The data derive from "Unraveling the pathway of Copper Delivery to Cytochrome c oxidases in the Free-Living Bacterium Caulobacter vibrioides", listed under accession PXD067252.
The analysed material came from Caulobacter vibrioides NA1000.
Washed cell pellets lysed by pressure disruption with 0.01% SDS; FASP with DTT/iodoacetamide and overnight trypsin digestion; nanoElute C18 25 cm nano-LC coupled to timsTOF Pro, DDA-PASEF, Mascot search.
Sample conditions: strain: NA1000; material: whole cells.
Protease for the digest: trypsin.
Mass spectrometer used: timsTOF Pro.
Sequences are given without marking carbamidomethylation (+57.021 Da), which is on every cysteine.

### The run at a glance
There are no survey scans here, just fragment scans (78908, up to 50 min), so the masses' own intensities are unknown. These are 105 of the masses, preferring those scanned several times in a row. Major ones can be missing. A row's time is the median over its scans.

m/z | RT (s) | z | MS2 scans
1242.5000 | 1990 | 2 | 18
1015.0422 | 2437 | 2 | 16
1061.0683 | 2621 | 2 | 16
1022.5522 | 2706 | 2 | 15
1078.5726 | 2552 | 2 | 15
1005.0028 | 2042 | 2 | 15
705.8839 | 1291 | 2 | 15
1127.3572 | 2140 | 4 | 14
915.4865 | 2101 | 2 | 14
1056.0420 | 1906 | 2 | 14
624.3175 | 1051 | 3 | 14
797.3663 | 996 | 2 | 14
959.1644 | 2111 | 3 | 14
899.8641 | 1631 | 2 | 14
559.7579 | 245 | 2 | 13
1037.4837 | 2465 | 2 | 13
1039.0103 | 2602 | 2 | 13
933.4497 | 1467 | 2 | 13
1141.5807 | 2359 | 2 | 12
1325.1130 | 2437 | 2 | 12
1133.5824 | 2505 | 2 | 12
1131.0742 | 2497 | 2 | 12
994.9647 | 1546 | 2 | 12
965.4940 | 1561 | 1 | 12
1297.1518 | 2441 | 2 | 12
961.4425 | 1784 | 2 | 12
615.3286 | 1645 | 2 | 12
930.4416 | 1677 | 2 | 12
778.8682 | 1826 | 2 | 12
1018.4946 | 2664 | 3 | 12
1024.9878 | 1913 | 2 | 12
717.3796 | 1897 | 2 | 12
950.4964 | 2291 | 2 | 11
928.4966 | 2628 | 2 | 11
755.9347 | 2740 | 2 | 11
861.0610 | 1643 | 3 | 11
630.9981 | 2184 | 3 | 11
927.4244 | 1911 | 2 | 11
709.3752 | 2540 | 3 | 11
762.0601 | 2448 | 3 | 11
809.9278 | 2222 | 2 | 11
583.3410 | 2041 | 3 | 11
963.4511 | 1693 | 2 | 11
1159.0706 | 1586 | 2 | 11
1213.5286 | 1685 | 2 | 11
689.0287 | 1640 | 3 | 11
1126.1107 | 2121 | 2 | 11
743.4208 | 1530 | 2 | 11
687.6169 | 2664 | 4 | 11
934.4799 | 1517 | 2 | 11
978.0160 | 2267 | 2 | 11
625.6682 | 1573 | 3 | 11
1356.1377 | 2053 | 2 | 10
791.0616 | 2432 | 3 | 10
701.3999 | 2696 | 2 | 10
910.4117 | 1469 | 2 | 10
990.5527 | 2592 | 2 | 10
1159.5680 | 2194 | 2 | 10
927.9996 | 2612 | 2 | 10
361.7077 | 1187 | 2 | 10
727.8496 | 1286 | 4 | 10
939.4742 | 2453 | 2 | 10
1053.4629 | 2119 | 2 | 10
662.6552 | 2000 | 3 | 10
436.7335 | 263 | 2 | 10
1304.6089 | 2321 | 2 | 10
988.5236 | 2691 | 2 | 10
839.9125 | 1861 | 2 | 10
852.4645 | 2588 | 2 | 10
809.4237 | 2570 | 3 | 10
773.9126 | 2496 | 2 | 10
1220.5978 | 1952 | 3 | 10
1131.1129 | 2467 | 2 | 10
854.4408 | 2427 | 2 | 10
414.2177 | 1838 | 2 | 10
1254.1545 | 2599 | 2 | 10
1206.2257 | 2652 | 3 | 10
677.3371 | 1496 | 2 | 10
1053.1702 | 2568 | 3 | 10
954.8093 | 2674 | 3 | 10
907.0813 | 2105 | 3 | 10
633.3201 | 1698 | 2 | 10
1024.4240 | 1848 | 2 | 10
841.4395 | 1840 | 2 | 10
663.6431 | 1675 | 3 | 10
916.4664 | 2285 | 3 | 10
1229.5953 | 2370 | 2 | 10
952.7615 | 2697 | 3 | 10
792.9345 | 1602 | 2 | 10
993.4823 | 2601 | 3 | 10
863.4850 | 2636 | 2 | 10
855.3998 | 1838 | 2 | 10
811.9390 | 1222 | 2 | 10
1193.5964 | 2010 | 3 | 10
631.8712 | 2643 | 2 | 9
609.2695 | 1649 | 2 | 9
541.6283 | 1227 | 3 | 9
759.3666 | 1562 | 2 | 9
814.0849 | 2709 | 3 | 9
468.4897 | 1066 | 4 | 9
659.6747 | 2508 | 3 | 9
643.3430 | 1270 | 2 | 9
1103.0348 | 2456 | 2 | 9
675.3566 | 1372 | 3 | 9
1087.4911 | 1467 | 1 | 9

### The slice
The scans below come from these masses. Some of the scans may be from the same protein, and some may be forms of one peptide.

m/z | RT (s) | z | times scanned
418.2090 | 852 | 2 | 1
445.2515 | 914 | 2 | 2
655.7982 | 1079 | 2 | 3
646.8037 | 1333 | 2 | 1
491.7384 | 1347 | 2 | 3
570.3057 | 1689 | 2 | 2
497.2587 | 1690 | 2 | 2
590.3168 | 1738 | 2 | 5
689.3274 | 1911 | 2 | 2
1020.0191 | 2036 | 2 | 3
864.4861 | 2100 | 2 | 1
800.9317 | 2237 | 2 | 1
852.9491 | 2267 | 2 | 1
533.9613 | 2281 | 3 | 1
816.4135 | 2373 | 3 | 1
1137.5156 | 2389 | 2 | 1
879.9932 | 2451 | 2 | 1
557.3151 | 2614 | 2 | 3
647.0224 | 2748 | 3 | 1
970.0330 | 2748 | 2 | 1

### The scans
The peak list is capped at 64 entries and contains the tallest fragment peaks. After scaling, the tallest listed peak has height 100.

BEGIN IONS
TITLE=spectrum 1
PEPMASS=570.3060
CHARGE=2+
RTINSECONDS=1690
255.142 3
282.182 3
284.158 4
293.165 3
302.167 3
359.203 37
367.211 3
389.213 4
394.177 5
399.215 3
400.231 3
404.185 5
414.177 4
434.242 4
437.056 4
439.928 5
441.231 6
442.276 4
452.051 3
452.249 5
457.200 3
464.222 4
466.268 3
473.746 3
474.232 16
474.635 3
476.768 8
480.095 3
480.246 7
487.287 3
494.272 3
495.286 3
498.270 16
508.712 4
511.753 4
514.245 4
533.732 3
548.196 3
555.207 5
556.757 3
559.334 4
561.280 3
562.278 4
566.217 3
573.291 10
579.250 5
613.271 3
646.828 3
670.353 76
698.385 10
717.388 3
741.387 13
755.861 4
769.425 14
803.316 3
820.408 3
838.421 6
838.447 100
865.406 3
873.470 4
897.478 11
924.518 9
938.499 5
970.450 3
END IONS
Match: TSLPAPVDPSR (0.99)
From: Peptidase inhibitor, I78 family (CCNA_01765, A0A0H3CA92)
Fragment matches: {"359.203": "y_3 +PSR", "474.232": "y_4 +D", "573.291": "y_5 +V", "670.353": "y_6 +P", "741.387": "y_7 +A", "838.447": "y_8 +P", "302.167": "b_3 +TSL", "457.200": "y_4-17", "284.158": "b_3-18", "452.249": "b_5-18", "282.182": "internal LPA", "480.246": "internal PAPVD"}

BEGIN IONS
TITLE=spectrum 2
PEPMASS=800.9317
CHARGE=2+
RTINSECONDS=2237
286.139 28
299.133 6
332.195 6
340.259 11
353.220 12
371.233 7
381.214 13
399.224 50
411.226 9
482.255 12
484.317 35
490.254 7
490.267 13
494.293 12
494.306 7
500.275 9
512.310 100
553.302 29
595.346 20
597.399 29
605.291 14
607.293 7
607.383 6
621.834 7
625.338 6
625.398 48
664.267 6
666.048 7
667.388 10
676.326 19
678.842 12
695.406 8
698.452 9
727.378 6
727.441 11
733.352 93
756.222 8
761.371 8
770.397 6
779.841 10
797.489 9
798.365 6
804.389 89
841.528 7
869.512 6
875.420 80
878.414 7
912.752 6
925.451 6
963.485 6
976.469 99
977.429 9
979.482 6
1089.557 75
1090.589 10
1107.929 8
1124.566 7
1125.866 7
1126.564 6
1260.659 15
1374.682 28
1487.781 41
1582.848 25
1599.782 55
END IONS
Match: LLN(deam)GLLTAAGADSAGQK (0.90)
From: Histidine--tRNA ligase (hisS, Q9A2P3)
Fragment matches: {"332.195": "y_3 +GQK", "490.267": "y_5 +SA", "605.291": "y_6 +D", "676.326": "y_7 +A", "733.352": "y_8 +G", "804.389": "y_9 +A", "875.420": "y_10 +A", "976.469": "y_11 +T", "1089.557": "y_12 +L", "1374.682": "y_15 +N(deam)GL", "1487.781": "y_16 +L", "399.224": "b_4", "512.310": "b_5 +L", "625.398": "b_6 +L", "797.489": "b_8 +TA", "678.842": "y_15-18^2", "381.214": "b_4-18", "494.293": "b_5-18", "607.383": "b_6-18", "371.233": "a_4", "484.317": "a_5", "597.399": "a_6", "286.139": "internal LN(deam)G"}

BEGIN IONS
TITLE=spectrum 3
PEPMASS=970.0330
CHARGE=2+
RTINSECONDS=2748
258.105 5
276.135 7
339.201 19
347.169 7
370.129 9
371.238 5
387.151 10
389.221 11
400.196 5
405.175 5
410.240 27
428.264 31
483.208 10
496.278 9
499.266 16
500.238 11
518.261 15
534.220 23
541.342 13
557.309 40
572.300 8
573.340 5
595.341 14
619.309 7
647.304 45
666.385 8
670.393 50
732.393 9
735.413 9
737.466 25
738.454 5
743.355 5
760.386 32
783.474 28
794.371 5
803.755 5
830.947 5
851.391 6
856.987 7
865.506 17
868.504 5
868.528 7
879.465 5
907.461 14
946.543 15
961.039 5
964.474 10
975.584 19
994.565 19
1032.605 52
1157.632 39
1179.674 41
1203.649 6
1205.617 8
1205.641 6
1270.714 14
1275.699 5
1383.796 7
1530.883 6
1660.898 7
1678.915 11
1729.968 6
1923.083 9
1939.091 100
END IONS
Match: IFQEEIFGPVLAVTTFK (0.99)
From: Aldehyde dehydrogenase (CCNA_03695, A0A0H3CCV8)
Fragment matches: {"496.278": "y_4", "595.341": "y_5 +V", "666.385": "y_6 +A", "975.584": "y_9 +PVL", "1032.605": "y_10 +G", "1179.674": "y_11 +F", "1678.915": "y_15", "389.221": "b_3 +IFQ", "518.261": "b_4 +E", "647.304": "b_5 +E", "760.386": "b_6 +I", "907.461": "b_7 +F", "964.474": "b_8 +G", "1660.898": "y_15-18", "830.947": "y_15-18^2", "743.355": "b_6-17", "619.309": "a_5", "732.393": "a_6", "879.465": "a_7", "961.039": "precursor-18^2", "387.151": "internal QEE", "405.175": "internal FQE", "500.238": "internal QEEI", "534.220": "internal FQEE"}

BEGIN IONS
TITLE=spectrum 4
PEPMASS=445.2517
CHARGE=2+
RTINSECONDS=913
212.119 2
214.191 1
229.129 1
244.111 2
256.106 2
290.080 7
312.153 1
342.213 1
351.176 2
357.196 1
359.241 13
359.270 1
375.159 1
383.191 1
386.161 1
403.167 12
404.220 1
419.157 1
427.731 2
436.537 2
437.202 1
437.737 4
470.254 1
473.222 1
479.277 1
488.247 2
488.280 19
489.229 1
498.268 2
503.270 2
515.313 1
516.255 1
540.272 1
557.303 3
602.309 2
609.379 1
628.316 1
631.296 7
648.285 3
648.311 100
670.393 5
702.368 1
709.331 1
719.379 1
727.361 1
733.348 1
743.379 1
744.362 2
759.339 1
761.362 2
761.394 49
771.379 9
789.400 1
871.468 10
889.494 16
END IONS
Match: KICEIAR (0.99)
From: Aldehyde dehydrogenase (CCNA_03695, A0A0H3CCV8)
Fragment matches: {"359.241": "y_3 +IAR", "488.280": "y_4 +E", "648.311": "y_5 +C", "761.394": "y_6 +I", "229.129": "y_2-17", "342.213": "y_3-17", "631.296": "y_5-17", "743.379": "y_6-18", "744.362": "y_6-17", "214.191": "a_2", "889.494": "precursor", "290.080": "internal CE", "403.167": "internal ICE"}

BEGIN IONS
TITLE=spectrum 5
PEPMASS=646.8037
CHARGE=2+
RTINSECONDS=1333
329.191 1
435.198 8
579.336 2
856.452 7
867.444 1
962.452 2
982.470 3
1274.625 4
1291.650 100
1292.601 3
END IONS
Match: YFDNSSPIHGR (0.90)
From: Aldehyde dehydrogenase (CCNA_03695, A0A0H3CCV8)
Fragment matches: {"579.336": "y_5", "867.444": "y_8 +NSS", "982.470": "y_9 +D", "1292.601": "precursor"}
Another precursor seems to contribute: RYDPLTSEGPR [z=2] - y_3 329.191, b_3 435.198, y_8 856.452, b_8 962.452

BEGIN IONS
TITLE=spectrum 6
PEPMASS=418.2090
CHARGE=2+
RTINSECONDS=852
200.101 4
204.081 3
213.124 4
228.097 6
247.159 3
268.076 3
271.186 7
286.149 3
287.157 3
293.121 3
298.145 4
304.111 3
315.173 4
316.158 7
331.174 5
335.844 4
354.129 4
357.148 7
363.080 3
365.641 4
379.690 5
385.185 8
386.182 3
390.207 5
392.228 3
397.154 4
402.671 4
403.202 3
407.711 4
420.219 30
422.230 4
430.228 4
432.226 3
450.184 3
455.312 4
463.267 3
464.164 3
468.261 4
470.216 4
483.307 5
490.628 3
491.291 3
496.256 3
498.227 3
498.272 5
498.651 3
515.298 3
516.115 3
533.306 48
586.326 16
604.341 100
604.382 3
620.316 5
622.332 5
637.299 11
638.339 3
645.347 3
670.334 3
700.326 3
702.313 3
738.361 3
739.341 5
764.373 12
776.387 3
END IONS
Match: ACALSGTR (0.99)
From: Arginine N-succinyltransferase, beta chain (CCNA_00617, A0A0H3C7E0)
Fragment matches: {"420.219": "y_4", "533.306": "y_5 +L", "604.341": "y_6 +A", "764.373": "y_7 +C", "315.173": "y_3-18", "316.158": "y_3-17", "515.298": "y_5-18", "586.326": "y_6-18", "204.081": "a_2"}

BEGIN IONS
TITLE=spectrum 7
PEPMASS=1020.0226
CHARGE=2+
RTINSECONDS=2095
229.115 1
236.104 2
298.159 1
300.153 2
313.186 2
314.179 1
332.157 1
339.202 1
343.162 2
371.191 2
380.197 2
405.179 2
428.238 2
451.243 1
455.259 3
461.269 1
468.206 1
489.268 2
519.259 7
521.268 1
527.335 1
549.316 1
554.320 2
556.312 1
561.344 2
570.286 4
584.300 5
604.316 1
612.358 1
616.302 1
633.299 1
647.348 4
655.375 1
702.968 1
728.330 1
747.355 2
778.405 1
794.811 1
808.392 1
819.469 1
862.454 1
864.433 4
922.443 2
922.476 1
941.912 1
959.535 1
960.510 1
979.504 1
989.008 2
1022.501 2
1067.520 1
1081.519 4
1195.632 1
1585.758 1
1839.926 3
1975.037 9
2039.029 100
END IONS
Match: AAGIAAEVYLGTSGMKPQM(ox)K (0.90)
From: Histidine--tRNA ligase (hisS, Q9A2P3)
Fragment matches: {"519.259": "y_4", "647.348": "y_5 +K", "922.443": "y_8 +SGM", "1839.926": "y_17", "313.186": "b_4", "455.259": "b_6 +AA", "584.300": "b_7 +E", "405.179": "y_3-17", "864.433": "b_18-18^2", "2039.029": "precursor"}

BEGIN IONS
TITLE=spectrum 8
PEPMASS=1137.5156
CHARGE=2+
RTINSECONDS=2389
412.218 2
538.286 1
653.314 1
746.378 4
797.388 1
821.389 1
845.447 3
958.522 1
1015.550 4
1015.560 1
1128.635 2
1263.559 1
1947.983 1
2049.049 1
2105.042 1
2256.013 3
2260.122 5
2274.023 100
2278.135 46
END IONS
Match: SPNIFFDDVAREDDDYLDK (0.60) or none of these (0.40)
From: Aldehyde dehydrogenase (CCNA_03695, A0A0H3CCV8), if the peptide is right
Fragment matches: {"538.286": "y_4", "653.314": "y_5 +D", "412.218": "b_4", "821.389": "b_7 +FFD", "2274.023": "precursor"}

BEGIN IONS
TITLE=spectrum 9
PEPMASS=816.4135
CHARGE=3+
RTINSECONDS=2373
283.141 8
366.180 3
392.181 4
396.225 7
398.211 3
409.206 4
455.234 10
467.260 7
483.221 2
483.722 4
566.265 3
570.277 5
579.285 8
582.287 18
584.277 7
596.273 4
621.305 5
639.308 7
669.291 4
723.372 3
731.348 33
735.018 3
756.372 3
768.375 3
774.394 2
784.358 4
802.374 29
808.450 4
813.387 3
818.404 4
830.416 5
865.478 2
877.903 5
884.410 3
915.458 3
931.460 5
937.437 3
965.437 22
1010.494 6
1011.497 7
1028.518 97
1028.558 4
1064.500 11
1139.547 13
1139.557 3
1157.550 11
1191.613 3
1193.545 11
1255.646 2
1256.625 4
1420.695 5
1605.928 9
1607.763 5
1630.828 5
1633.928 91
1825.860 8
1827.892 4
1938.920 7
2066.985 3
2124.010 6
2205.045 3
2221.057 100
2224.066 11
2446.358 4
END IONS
Match: ILPGQLADGYYVEPTVFEGHNK (0.99)
From: Aldehyde dehydrogenase (CCNA_03695, A0A0H3CCV8)
Fragment matches: {"398.211": "y_3 +HNK", "455.234": "y_4 +G", "584.277": "y_5 +E", "731.348": "y_6 +F", "366.180": "y_6^2", "830.416": "y_7 +V", "931.460": "y_8 +T", "1028.518": "y_9 +P", "1157.550": "y_10 +E", "579.285": "y_10^2", "1256.625": "y_11 +V", "877.903": "y_15^2", "1825.860": "y_16 +A", "1938.920": "y_17 +L", "2066.985": "y_18 +Q", "2124.010": "y_19 +G", "2221.057": "y_20 +P", "808.450": "b_8", "865.478": "b_9 +G", "1028.558": "b_10 +Y", "1191.613": "b_11 +Y", "566.265": "y_5-18", "813.387": "y_7-17", "1010.494": "y_9-18", "1139.547": "y_10-18", "570.277": "y_10-18^2", "1011.497": "b_10-17", "283.141": "internal PGQ", "392.181": "internal YVE", "396.225": "internal LPGQ", "467.260": "internal PGQLA", "483.221": "internal GYYV", "582.287": "internal PGQLAD"}

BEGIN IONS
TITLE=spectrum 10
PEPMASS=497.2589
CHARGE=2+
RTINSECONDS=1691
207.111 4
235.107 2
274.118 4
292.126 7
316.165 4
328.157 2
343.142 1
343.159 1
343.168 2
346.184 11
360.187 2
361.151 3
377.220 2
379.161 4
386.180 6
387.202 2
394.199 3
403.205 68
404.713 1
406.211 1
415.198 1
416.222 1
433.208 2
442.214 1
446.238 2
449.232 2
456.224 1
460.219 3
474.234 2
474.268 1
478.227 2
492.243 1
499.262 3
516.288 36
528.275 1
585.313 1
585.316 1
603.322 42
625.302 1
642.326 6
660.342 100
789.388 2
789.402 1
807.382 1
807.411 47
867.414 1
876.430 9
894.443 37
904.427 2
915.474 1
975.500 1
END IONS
Match: VSFGSIGGGGR (0.99)
From: Histidine--tRNA ligase (hisS, Q9A2P3)
Fragment matches: {"346.184": "y_4", "403.205": "y_5 +G", "516.288": "y_6 +I", "603.322": "y_7 +S", "660.342": "y_8 +G", "807.411": "y_9 +F", "894.443": "y_10 +S", "478.227": "b_5", "386.180": "y_5-17", "499.262": "y_6-17", "585.313": "y_7-18", "642.326": "y_8-18", "789.402": "y_9-18", "876.430": "y_10-18", "316.165": "b_3-18", "460.219": "b_5-18", "207.111": "internal SF-28", "235.107": "internal SF", "379.161": "internal SFGS"}

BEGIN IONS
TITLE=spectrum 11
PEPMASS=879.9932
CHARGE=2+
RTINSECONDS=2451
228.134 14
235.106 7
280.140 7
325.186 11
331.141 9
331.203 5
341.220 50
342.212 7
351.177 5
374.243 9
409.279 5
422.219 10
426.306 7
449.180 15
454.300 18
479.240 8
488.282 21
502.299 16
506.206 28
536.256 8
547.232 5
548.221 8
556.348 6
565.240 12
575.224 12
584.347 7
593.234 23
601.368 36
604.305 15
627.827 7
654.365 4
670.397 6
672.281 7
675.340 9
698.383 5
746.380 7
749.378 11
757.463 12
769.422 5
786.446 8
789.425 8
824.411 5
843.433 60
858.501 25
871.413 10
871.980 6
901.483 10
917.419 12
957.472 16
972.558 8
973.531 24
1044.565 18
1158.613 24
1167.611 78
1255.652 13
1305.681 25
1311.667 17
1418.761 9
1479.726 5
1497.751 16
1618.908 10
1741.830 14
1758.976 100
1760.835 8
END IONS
Match: LNILFNADTGVVQQVK (0.99)
From: Peptidase inhibitor, I78 family (CCNA_01765, A0A0H3CA92)
Fragment matches: {"374.243": "y_3 +QVK", "502.299": "y_4 +Q", "757.463": "y_7 +GVV", "858.501": "y_8 +T", "973.531": "y_9 +D", "1044.565": "y_10 +A", "1305.681": "y_12 +FN", "1418.761": "y_13 +L", "228.134": "b_2 +LN", "341.220": "b_3 +I", "454.300": "b_4 +L", "601.368": "b_5 +F", "786.446": "b_7 +NA", "901.483": "b_8 +D", "1158.613": "b_11 +TGV", "584.347": "b_5-17", "698.383": "b_6-17", "769.422": "b_7-17", "426.306": "a_4", "1758.976": "precursor"}
Another precursor seems to contribute: DFWGSPLNPAADSAVGR [z=2] - b_3 449.180, b_4 506.206, b_5 593.234, y_6 604.305, y_7 675.340, y_8 746.380, y_9 843.433, b_8 917.419, y_10 957.472, y_12 1167.611, y_14 1311.667, y_15 1497.751

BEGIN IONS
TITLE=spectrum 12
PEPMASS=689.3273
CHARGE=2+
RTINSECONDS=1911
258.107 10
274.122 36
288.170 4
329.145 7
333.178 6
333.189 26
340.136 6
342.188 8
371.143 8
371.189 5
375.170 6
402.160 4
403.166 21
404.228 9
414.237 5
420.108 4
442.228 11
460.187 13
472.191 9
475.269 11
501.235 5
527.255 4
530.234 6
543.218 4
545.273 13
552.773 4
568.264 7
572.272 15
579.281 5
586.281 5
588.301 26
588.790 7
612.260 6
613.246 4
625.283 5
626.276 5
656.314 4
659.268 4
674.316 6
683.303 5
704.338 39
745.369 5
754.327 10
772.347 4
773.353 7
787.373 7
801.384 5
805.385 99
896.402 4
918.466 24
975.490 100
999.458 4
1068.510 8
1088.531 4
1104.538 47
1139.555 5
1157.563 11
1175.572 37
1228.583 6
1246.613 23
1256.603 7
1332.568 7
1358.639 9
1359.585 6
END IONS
Match: MAAEGLTDNAAWK (0.99)
From: Histidine--tRNA ligase (hisS, Q9A2P3)
Fragment matches: {"333.189": "y_2 +WK", "404.228": "y_3 +A", "475.269": "y_4 +A", "704.338": "y_6 +DN", "805.385": "y_7 +T", "918.466": "y_8 +L", "975.490": "y_9 +G", "1104.538": "y_10 +E", "552.773": "y_10^2", "1175.572": "y_11 +A", "1246.613": "y_12 +A", "274.122": "b_3 +MAA", "403.166": "b_4 +E", "460.187": "b_5 +G", "674.316": "b_7 +LT", "572.272": "y_5-17", "787.373": "y_7-18", "1157.563": "y_11-18", "579.281": "y_11-18^2", "1228.583": "y_12-18", "656.314": "b_7-18", "375.170": "a_4", "258.107": "internal AEG", "329.145": "internal AAEG", "402.160": "internal TDNA"}

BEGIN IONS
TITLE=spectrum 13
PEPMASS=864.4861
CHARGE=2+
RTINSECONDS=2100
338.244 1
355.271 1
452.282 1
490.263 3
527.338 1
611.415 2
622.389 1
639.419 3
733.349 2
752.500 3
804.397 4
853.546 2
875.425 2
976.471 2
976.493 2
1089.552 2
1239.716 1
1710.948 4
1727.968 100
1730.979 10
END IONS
Compared with scan 2, the neutral mass is about 127.11 Da heavier. The peaks in common include that scan's y_5, y_8, y_10, y_11 and y_12. Shifted by that mass: scan 2's b_5 to 639.419 (b_6 here), b_6 to 752.500 (b_7 here).
Match: KLLNGLLTAAGADSAGQK (0.90)
From: Histidine--tRNA ligase (hisS, Q9A2P3)
Fragment matches: {"490.263": "y_5", "733.349": "y_8 +GAD", "875.425": "y_10 +AA", "976.471": "y_11 +T", "1089.552": "y_12 +L", "355.271": "b_3 +KLL", "639.419": "b_6 +NGL", "752.500": "b_7 +L", "853.546": "b_8 +T", "338.244": "b_3-17", "452.282": "b_4-17", "622.389": "b_6-17", "1727.968": "precursor"}

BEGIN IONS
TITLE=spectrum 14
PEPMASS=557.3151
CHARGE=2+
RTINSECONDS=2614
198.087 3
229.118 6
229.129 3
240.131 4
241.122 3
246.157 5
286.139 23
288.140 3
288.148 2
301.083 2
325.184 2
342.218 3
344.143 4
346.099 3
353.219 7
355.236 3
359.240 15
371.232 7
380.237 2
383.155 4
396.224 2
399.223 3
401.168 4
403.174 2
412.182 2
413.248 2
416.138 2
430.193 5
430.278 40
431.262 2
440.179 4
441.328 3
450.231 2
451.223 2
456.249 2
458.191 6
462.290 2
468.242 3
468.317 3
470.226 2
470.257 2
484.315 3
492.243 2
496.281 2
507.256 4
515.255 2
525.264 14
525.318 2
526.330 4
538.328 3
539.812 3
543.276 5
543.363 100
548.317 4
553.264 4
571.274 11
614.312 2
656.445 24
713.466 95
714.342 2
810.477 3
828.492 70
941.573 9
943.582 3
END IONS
Match: GDLDGLLALAR (0.99)
From: Arginine N-succinyltransferase, beta chain (CCNA_00617, A0A0H3C7E0)
Fragment matches: {"246.157": "y_2 +AR", "359.240": "y_3 +L", "430.278": "y_4 +A", "543.363": "y_5 +L", "656.445": "y_6 +L", "713.466": "y_7 +G", "828.492": "y_8 +D", "941.573": "y_9 +L", "286.139": "b_3 +GDL", "401.168": "b_4 +D", "458.191": "b_5 +G", "571.274": "b_6 +L", "229.129": "y_2-17", "342.218": "y_3-17", "413.248": "y_4-17", "526.330": "y_5-17", "810.477": "y_8-18", "462.290": "y_9-18^2", "383.155": "b_4-18", "440.179": "b_5-18", "553.264": "b_6-18", "430.193": "a_5", "543.276": "a_6", "548.317": "precursor-18^2", "229.118": "internal DL", "344.143": "internal DLD", "355.236": "internal GLLA", "399.223": "internal LDGL"}

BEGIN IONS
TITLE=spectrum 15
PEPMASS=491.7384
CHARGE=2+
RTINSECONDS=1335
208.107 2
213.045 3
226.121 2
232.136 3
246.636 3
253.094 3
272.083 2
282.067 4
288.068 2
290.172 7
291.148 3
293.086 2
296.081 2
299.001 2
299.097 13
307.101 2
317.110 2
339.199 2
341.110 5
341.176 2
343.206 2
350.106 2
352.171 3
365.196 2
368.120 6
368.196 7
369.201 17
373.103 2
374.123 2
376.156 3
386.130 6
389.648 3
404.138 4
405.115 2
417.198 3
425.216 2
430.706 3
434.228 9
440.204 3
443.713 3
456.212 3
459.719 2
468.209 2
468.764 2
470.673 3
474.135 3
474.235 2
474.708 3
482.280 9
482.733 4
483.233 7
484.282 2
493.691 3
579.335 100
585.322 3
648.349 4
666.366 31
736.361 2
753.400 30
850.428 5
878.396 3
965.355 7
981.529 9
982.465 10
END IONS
Match: DNSSPIHGR (0.99)
From: Aldehyde dehydrogenase (CCNA_03695, A0A0H3CCV8)
Fragment matches: {"369.201": "y_3 +HGR", "482.280": "y_4 +I", "579.335": "y_5 +P", "290.172": "y_5^2", "666.366": "y_6 +S", "753.400": "y_7 +S", "434.228": "y_8^2 +N", "317.110": "b_3 +DNS", "404.138": "b_4 +S", "352.171": "y_3-17", "648.349": "y_6-18", "736.361": "y_7-17", "368.196": "y_7-18^2", "850.428": "y_8-17", "425.216": "y_8-18^2", "299.097": "b_3-18", "386.130": "b_4-18", "482.733": "precursor-18^2", "483.233": "precursor-17^2", "982.465": "precursor"}

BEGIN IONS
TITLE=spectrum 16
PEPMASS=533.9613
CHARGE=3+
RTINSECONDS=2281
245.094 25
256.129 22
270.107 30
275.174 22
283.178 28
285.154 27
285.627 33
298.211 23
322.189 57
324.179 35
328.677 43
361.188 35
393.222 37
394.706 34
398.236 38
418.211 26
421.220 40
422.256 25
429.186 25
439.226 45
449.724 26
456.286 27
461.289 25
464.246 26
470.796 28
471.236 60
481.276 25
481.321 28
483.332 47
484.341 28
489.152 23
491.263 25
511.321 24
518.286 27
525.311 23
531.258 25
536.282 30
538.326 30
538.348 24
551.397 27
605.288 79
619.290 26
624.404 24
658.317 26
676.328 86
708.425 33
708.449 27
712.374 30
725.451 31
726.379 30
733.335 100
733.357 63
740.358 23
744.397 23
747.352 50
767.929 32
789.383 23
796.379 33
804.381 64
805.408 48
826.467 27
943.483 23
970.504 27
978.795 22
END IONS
Against scan 2, the neutral mass is about 0.99 Da lighter. The peaks in common include scan 2's y_6, y_7, y_8 and y_9. Moved by the same mass: that scan's b_4 to 398.236, b_5 to 511.321, b_6 to 624.404.
Match: LLNGLLTAAGADSAGQK (0.99)
From: Histidine--tRNA ligase (hisS, Q9A2P3)
Fragment matches: {"275.174": "y_2 +QK", "605.288": "y_6", "676.328": "y_7 +A", "733.357": "y_8 +G", "804.381": "y_9 +A", "398.236": "b_4", "511.321": "b_5 +L", "624.404": "b_6 +L", "725.451": "b_7 +T", "658.317": "y_7-18", "536.282": "y_12-18^2", "708.425": "b_7-17", "285.154": "internal LNG"}

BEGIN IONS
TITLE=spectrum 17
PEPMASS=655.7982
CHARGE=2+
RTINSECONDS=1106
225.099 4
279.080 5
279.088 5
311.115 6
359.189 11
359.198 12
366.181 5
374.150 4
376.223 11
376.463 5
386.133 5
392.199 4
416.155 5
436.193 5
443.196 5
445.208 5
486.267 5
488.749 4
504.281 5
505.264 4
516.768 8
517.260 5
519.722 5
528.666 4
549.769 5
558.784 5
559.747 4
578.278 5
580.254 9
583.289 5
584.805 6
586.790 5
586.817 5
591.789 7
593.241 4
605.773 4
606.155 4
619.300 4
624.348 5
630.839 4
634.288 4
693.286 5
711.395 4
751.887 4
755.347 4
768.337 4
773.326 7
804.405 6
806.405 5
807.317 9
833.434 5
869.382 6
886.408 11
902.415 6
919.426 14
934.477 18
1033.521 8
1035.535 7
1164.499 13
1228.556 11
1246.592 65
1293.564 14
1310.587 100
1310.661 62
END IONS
Match: M(ox)MLDHYQQTK (0.60) or MM(ox)LDHYQQTK (0.35)
These differ only in where the modification sits.
From: Aldehyde dehydrogenase (CCNA_03695, A0A0H3CCV8)
Fragment matches under the best match: {"376.223": "y_3 +QTK", "504.281": "y_4 +Q", "804.405": "y_6 +HY", "919.426": "y_7 +D", "516.768": "y_8^2 +L", "279.080": "b_2 +M(ox)M", "807.317": "b_6", "1164.499": "b_9 +QQT", "359.189": "y_3-17", "486.267": "y_4-18", "902.415": "y_7-17", "374.150": "b_3-18", "443.196": "b_4-64", "580.254": "b_5-64", "1310.587": "precursor"}

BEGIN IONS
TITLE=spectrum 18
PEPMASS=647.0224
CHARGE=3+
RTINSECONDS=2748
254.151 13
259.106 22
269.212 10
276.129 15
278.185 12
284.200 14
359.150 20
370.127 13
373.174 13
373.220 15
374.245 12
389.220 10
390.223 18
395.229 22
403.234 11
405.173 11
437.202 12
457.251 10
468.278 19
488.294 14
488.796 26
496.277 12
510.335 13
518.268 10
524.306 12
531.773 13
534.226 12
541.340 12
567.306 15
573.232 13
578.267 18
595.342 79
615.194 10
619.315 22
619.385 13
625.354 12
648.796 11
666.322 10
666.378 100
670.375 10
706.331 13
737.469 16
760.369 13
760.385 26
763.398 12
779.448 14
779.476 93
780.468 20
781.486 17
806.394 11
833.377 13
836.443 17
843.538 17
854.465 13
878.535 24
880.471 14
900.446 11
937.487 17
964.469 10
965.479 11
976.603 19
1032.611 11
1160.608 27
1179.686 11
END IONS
Same neutral mass as scan 3, at another charge and at about the same time. Shared peaks include that scan's b_4, b_6, b_8, y_4, y_5, y_6, y_10 and y_11.
Match: IFQEEIFGPVLAVTTFK (0.99)
From: Aldehyde dehydrogenase (CCNA_03695, A0A0H3CCV8)
Fragment matches: {"395.229": "y_3 +TFK", "496.277": "y_4 +T", "595.342": "y_5 +V", "666.378": "y_6 +A", "779.476": "y_7 +L", "878.535": "y_8 +V", "488.294": "y_9^2 +P", "1032.611": "y_10 +G", "1179.686": "y_11 +F", "389.220": "b_3 +IFQ", "518.268": "b_4 +E", "760.385": "b_6 +EI", "964.469": "b_8 +FG", "1160.608": "b_10 +PV", "254.151": "internal GPV", "965.479": "b_8 13C"}

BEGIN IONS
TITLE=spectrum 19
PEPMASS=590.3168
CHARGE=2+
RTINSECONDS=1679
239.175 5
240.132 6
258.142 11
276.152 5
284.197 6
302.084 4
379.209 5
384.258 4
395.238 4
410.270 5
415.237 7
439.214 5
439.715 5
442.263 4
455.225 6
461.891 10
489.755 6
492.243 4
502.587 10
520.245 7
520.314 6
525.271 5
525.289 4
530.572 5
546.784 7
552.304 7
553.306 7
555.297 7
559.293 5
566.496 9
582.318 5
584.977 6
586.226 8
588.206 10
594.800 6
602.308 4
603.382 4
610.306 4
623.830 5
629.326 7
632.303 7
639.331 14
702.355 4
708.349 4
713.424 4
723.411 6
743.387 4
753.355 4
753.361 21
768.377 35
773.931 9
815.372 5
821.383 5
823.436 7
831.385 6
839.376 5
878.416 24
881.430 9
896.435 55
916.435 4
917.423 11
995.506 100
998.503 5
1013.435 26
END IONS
Match: ALVQESIYEK (0.99)
From: Aldehyde dehydrogenase (CCNA_03695, A0A0H3CCV8)
Fragment matches: {"276.152": "y_2 +EK", "439.214": "y_3 +Y", "552.304": "y_4 +I", "639.331": "y_5 +S", "768.377": "y_6 +E", "896.435": "y_7 +Q", "995.506": "y_8 +V", "284.197": "b_3 +ALV", "258.142": "y_2-18", "878.416": "y_7-18", "439.715": "y_7-18^2", "723.411": "b_7-18"}

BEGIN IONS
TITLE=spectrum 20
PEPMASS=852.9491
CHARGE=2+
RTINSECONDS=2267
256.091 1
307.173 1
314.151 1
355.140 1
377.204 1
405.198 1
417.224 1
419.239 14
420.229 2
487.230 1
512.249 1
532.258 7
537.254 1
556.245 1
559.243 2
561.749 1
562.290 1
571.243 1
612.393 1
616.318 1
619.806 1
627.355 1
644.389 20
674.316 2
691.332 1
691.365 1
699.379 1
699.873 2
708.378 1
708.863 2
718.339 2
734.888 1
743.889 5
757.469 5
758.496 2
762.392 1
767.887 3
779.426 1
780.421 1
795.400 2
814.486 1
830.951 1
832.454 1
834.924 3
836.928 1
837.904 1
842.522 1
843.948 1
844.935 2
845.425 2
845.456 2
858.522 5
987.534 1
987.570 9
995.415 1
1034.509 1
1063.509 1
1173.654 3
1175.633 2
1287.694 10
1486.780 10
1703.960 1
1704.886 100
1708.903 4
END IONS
Match: FAAQNWETLPKPFR (0.99)
From: Histidine--tRNA ligase (hisS, Q9A2P3)
Fragment matches: {"419.239": "y_3 +PFR", "644.389": "y_5 +PK", "757.469": "y_6 +L", "858.522": "y_7 +T", "987.570": "y_8 +E", "1173.654": "y_9 +W", "1287.694": "y_10 +N", "708.378": "y_11^2 +Q", "1486.780": "y_12 +A", "743.889": "y_12^2", "779.426": "y_13^2 +A", "532.258": "b_5", "718.339": "b_6 +W", "627.355": "y_5-17", "699.379": "y_11-18^2", "699.873": "y_11-17^2", "734.888": "y_12-18^2", "843.948": "precursor-18^2", "1704.886": "precursor"}

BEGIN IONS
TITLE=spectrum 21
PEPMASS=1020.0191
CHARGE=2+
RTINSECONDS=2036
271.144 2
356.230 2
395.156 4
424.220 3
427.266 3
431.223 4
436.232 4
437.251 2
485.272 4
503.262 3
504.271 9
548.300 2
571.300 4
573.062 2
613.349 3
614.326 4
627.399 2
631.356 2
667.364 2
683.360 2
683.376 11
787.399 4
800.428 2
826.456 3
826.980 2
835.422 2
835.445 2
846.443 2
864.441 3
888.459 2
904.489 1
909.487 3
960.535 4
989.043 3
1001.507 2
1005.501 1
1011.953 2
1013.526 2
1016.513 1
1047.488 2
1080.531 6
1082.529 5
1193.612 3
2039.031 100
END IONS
Match: AAGIAAEVYLGTSGM(ox)KPQMK (0.90)
From: Histidine--tRNA ligase (hisS, Q9A2P3)
Fragment matches: {"503.262": "y_4", "631.356": "y_5 +K", "835.422": "y_7 +GM(ox)", "1080.531": "y_10 +GTS", "1193.612": "y_11 +L", "683.376": "b_8", "846.443": "b_9 +Y", "614.326": "y_5-17", "1005.501": "y_9-18", "437.251": "b_6-18", "2039.031": "precursor"}

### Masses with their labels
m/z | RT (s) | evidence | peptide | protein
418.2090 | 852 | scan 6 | ACALSGTR | Arginine N-succinyltransferase, beta chain (A0A0H3C7E0)
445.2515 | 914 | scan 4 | KICEIAR | Aldehyde dehydrogenase (A0A0H3CCV8)
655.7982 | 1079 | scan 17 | M(ox)MLDHYQQTK (site uncertain) | Aldehyde dehydrogenase (A0A0H3CCV8)
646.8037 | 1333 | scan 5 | YFDNSSPIHGR | Aldehyde dehydrogenase (A0A0H3CCV8)
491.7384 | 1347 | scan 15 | DNSSPIHGR | Aldehyde dehydrogenase (A0A0H3CCV8)
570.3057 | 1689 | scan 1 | TSLPAPVDPSR | Peptidase inhibitor, I78 family (A0A0H3CA92)
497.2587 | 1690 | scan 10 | VSFGSIGGGGR | hisS
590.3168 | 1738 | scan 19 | ALVQESIYEK | Aldehyde dehydrogenase (A0A0H3CCV8)
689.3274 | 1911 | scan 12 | MAAEGLTDNAAWK | hisS
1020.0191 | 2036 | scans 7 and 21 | AAGIAAEVYLGTSGMKPQM(ox)K | hisS
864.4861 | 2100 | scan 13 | KLLNGLLTAAGADSAGQK | hisS
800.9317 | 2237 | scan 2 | LLN(deam)GLLTAAGADSAGQK | hisS
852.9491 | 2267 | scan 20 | FAAQNWETLPKPFR | hisS
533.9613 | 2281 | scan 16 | LLNGLLTAAGADSAGQK | hisS
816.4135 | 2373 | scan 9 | ILPGQLADGYYVEPTVFEGHNK | Aldehyde dehydrogenase (A0A0H3CCV8)
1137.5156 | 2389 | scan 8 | SPNIFFDDVAREDDDYLDK (uncertain) | Aldehyde dehydrogenase (A0A0H3CCV8), if the peptide is right
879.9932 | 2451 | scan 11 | LNILFNADTGVVQQVK | Peptidase inhibitor, I78 family (A0A0H3CA92)
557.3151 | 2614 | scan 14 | GDLDGLLALAR | Arginine N-succinyltransferase, beta chain (A0A0H3C7E0)
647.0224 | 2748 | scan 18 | IFQEEIFGPVLAVTTFK | Aldehyde dehydrogenase (A0A0H3CCV8)
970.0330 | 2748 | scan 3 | IFQEEIFGPVLAVTTFK | Aldehyde dehydrogenase (A0A0H3CCV8)

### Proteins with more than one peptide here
- Scans 1 and 11: 2 peptides of Peptidase inhibitor, I78 family (CCNA_01765, A0A0H3CA92). These scans cover residues 67-77 and 96-111 of its 113 residues.
- Scans 2, 7, 10, 12, 13, 16, 20 and 21: 6 peptides of Histidine--tRNA ligase (hisS, Q9A2P3). These scans cover residues 101-114, 180-197, 331-341, 407-426 and 459-471 of its 495 residues.
- Scans 3, 4, 5, 9, 15, 17, 18 and 19: 7 peptides of Aldehyde dehydrogenase (CCNA_03695, A0A0H3CCV8). These scans cover residues 35-52, 307-316, 374-395, 398-414 and 483-492 of its 506 residues. Scan 8 may belong here too.
- Scans 6 and 14: 2 peptides of Arginine N-succinyltransferase, beta chain (CCNA_00617, A0A0H3C7E0). These scans cover residues 23-33 and 206-213 of its 347 residues.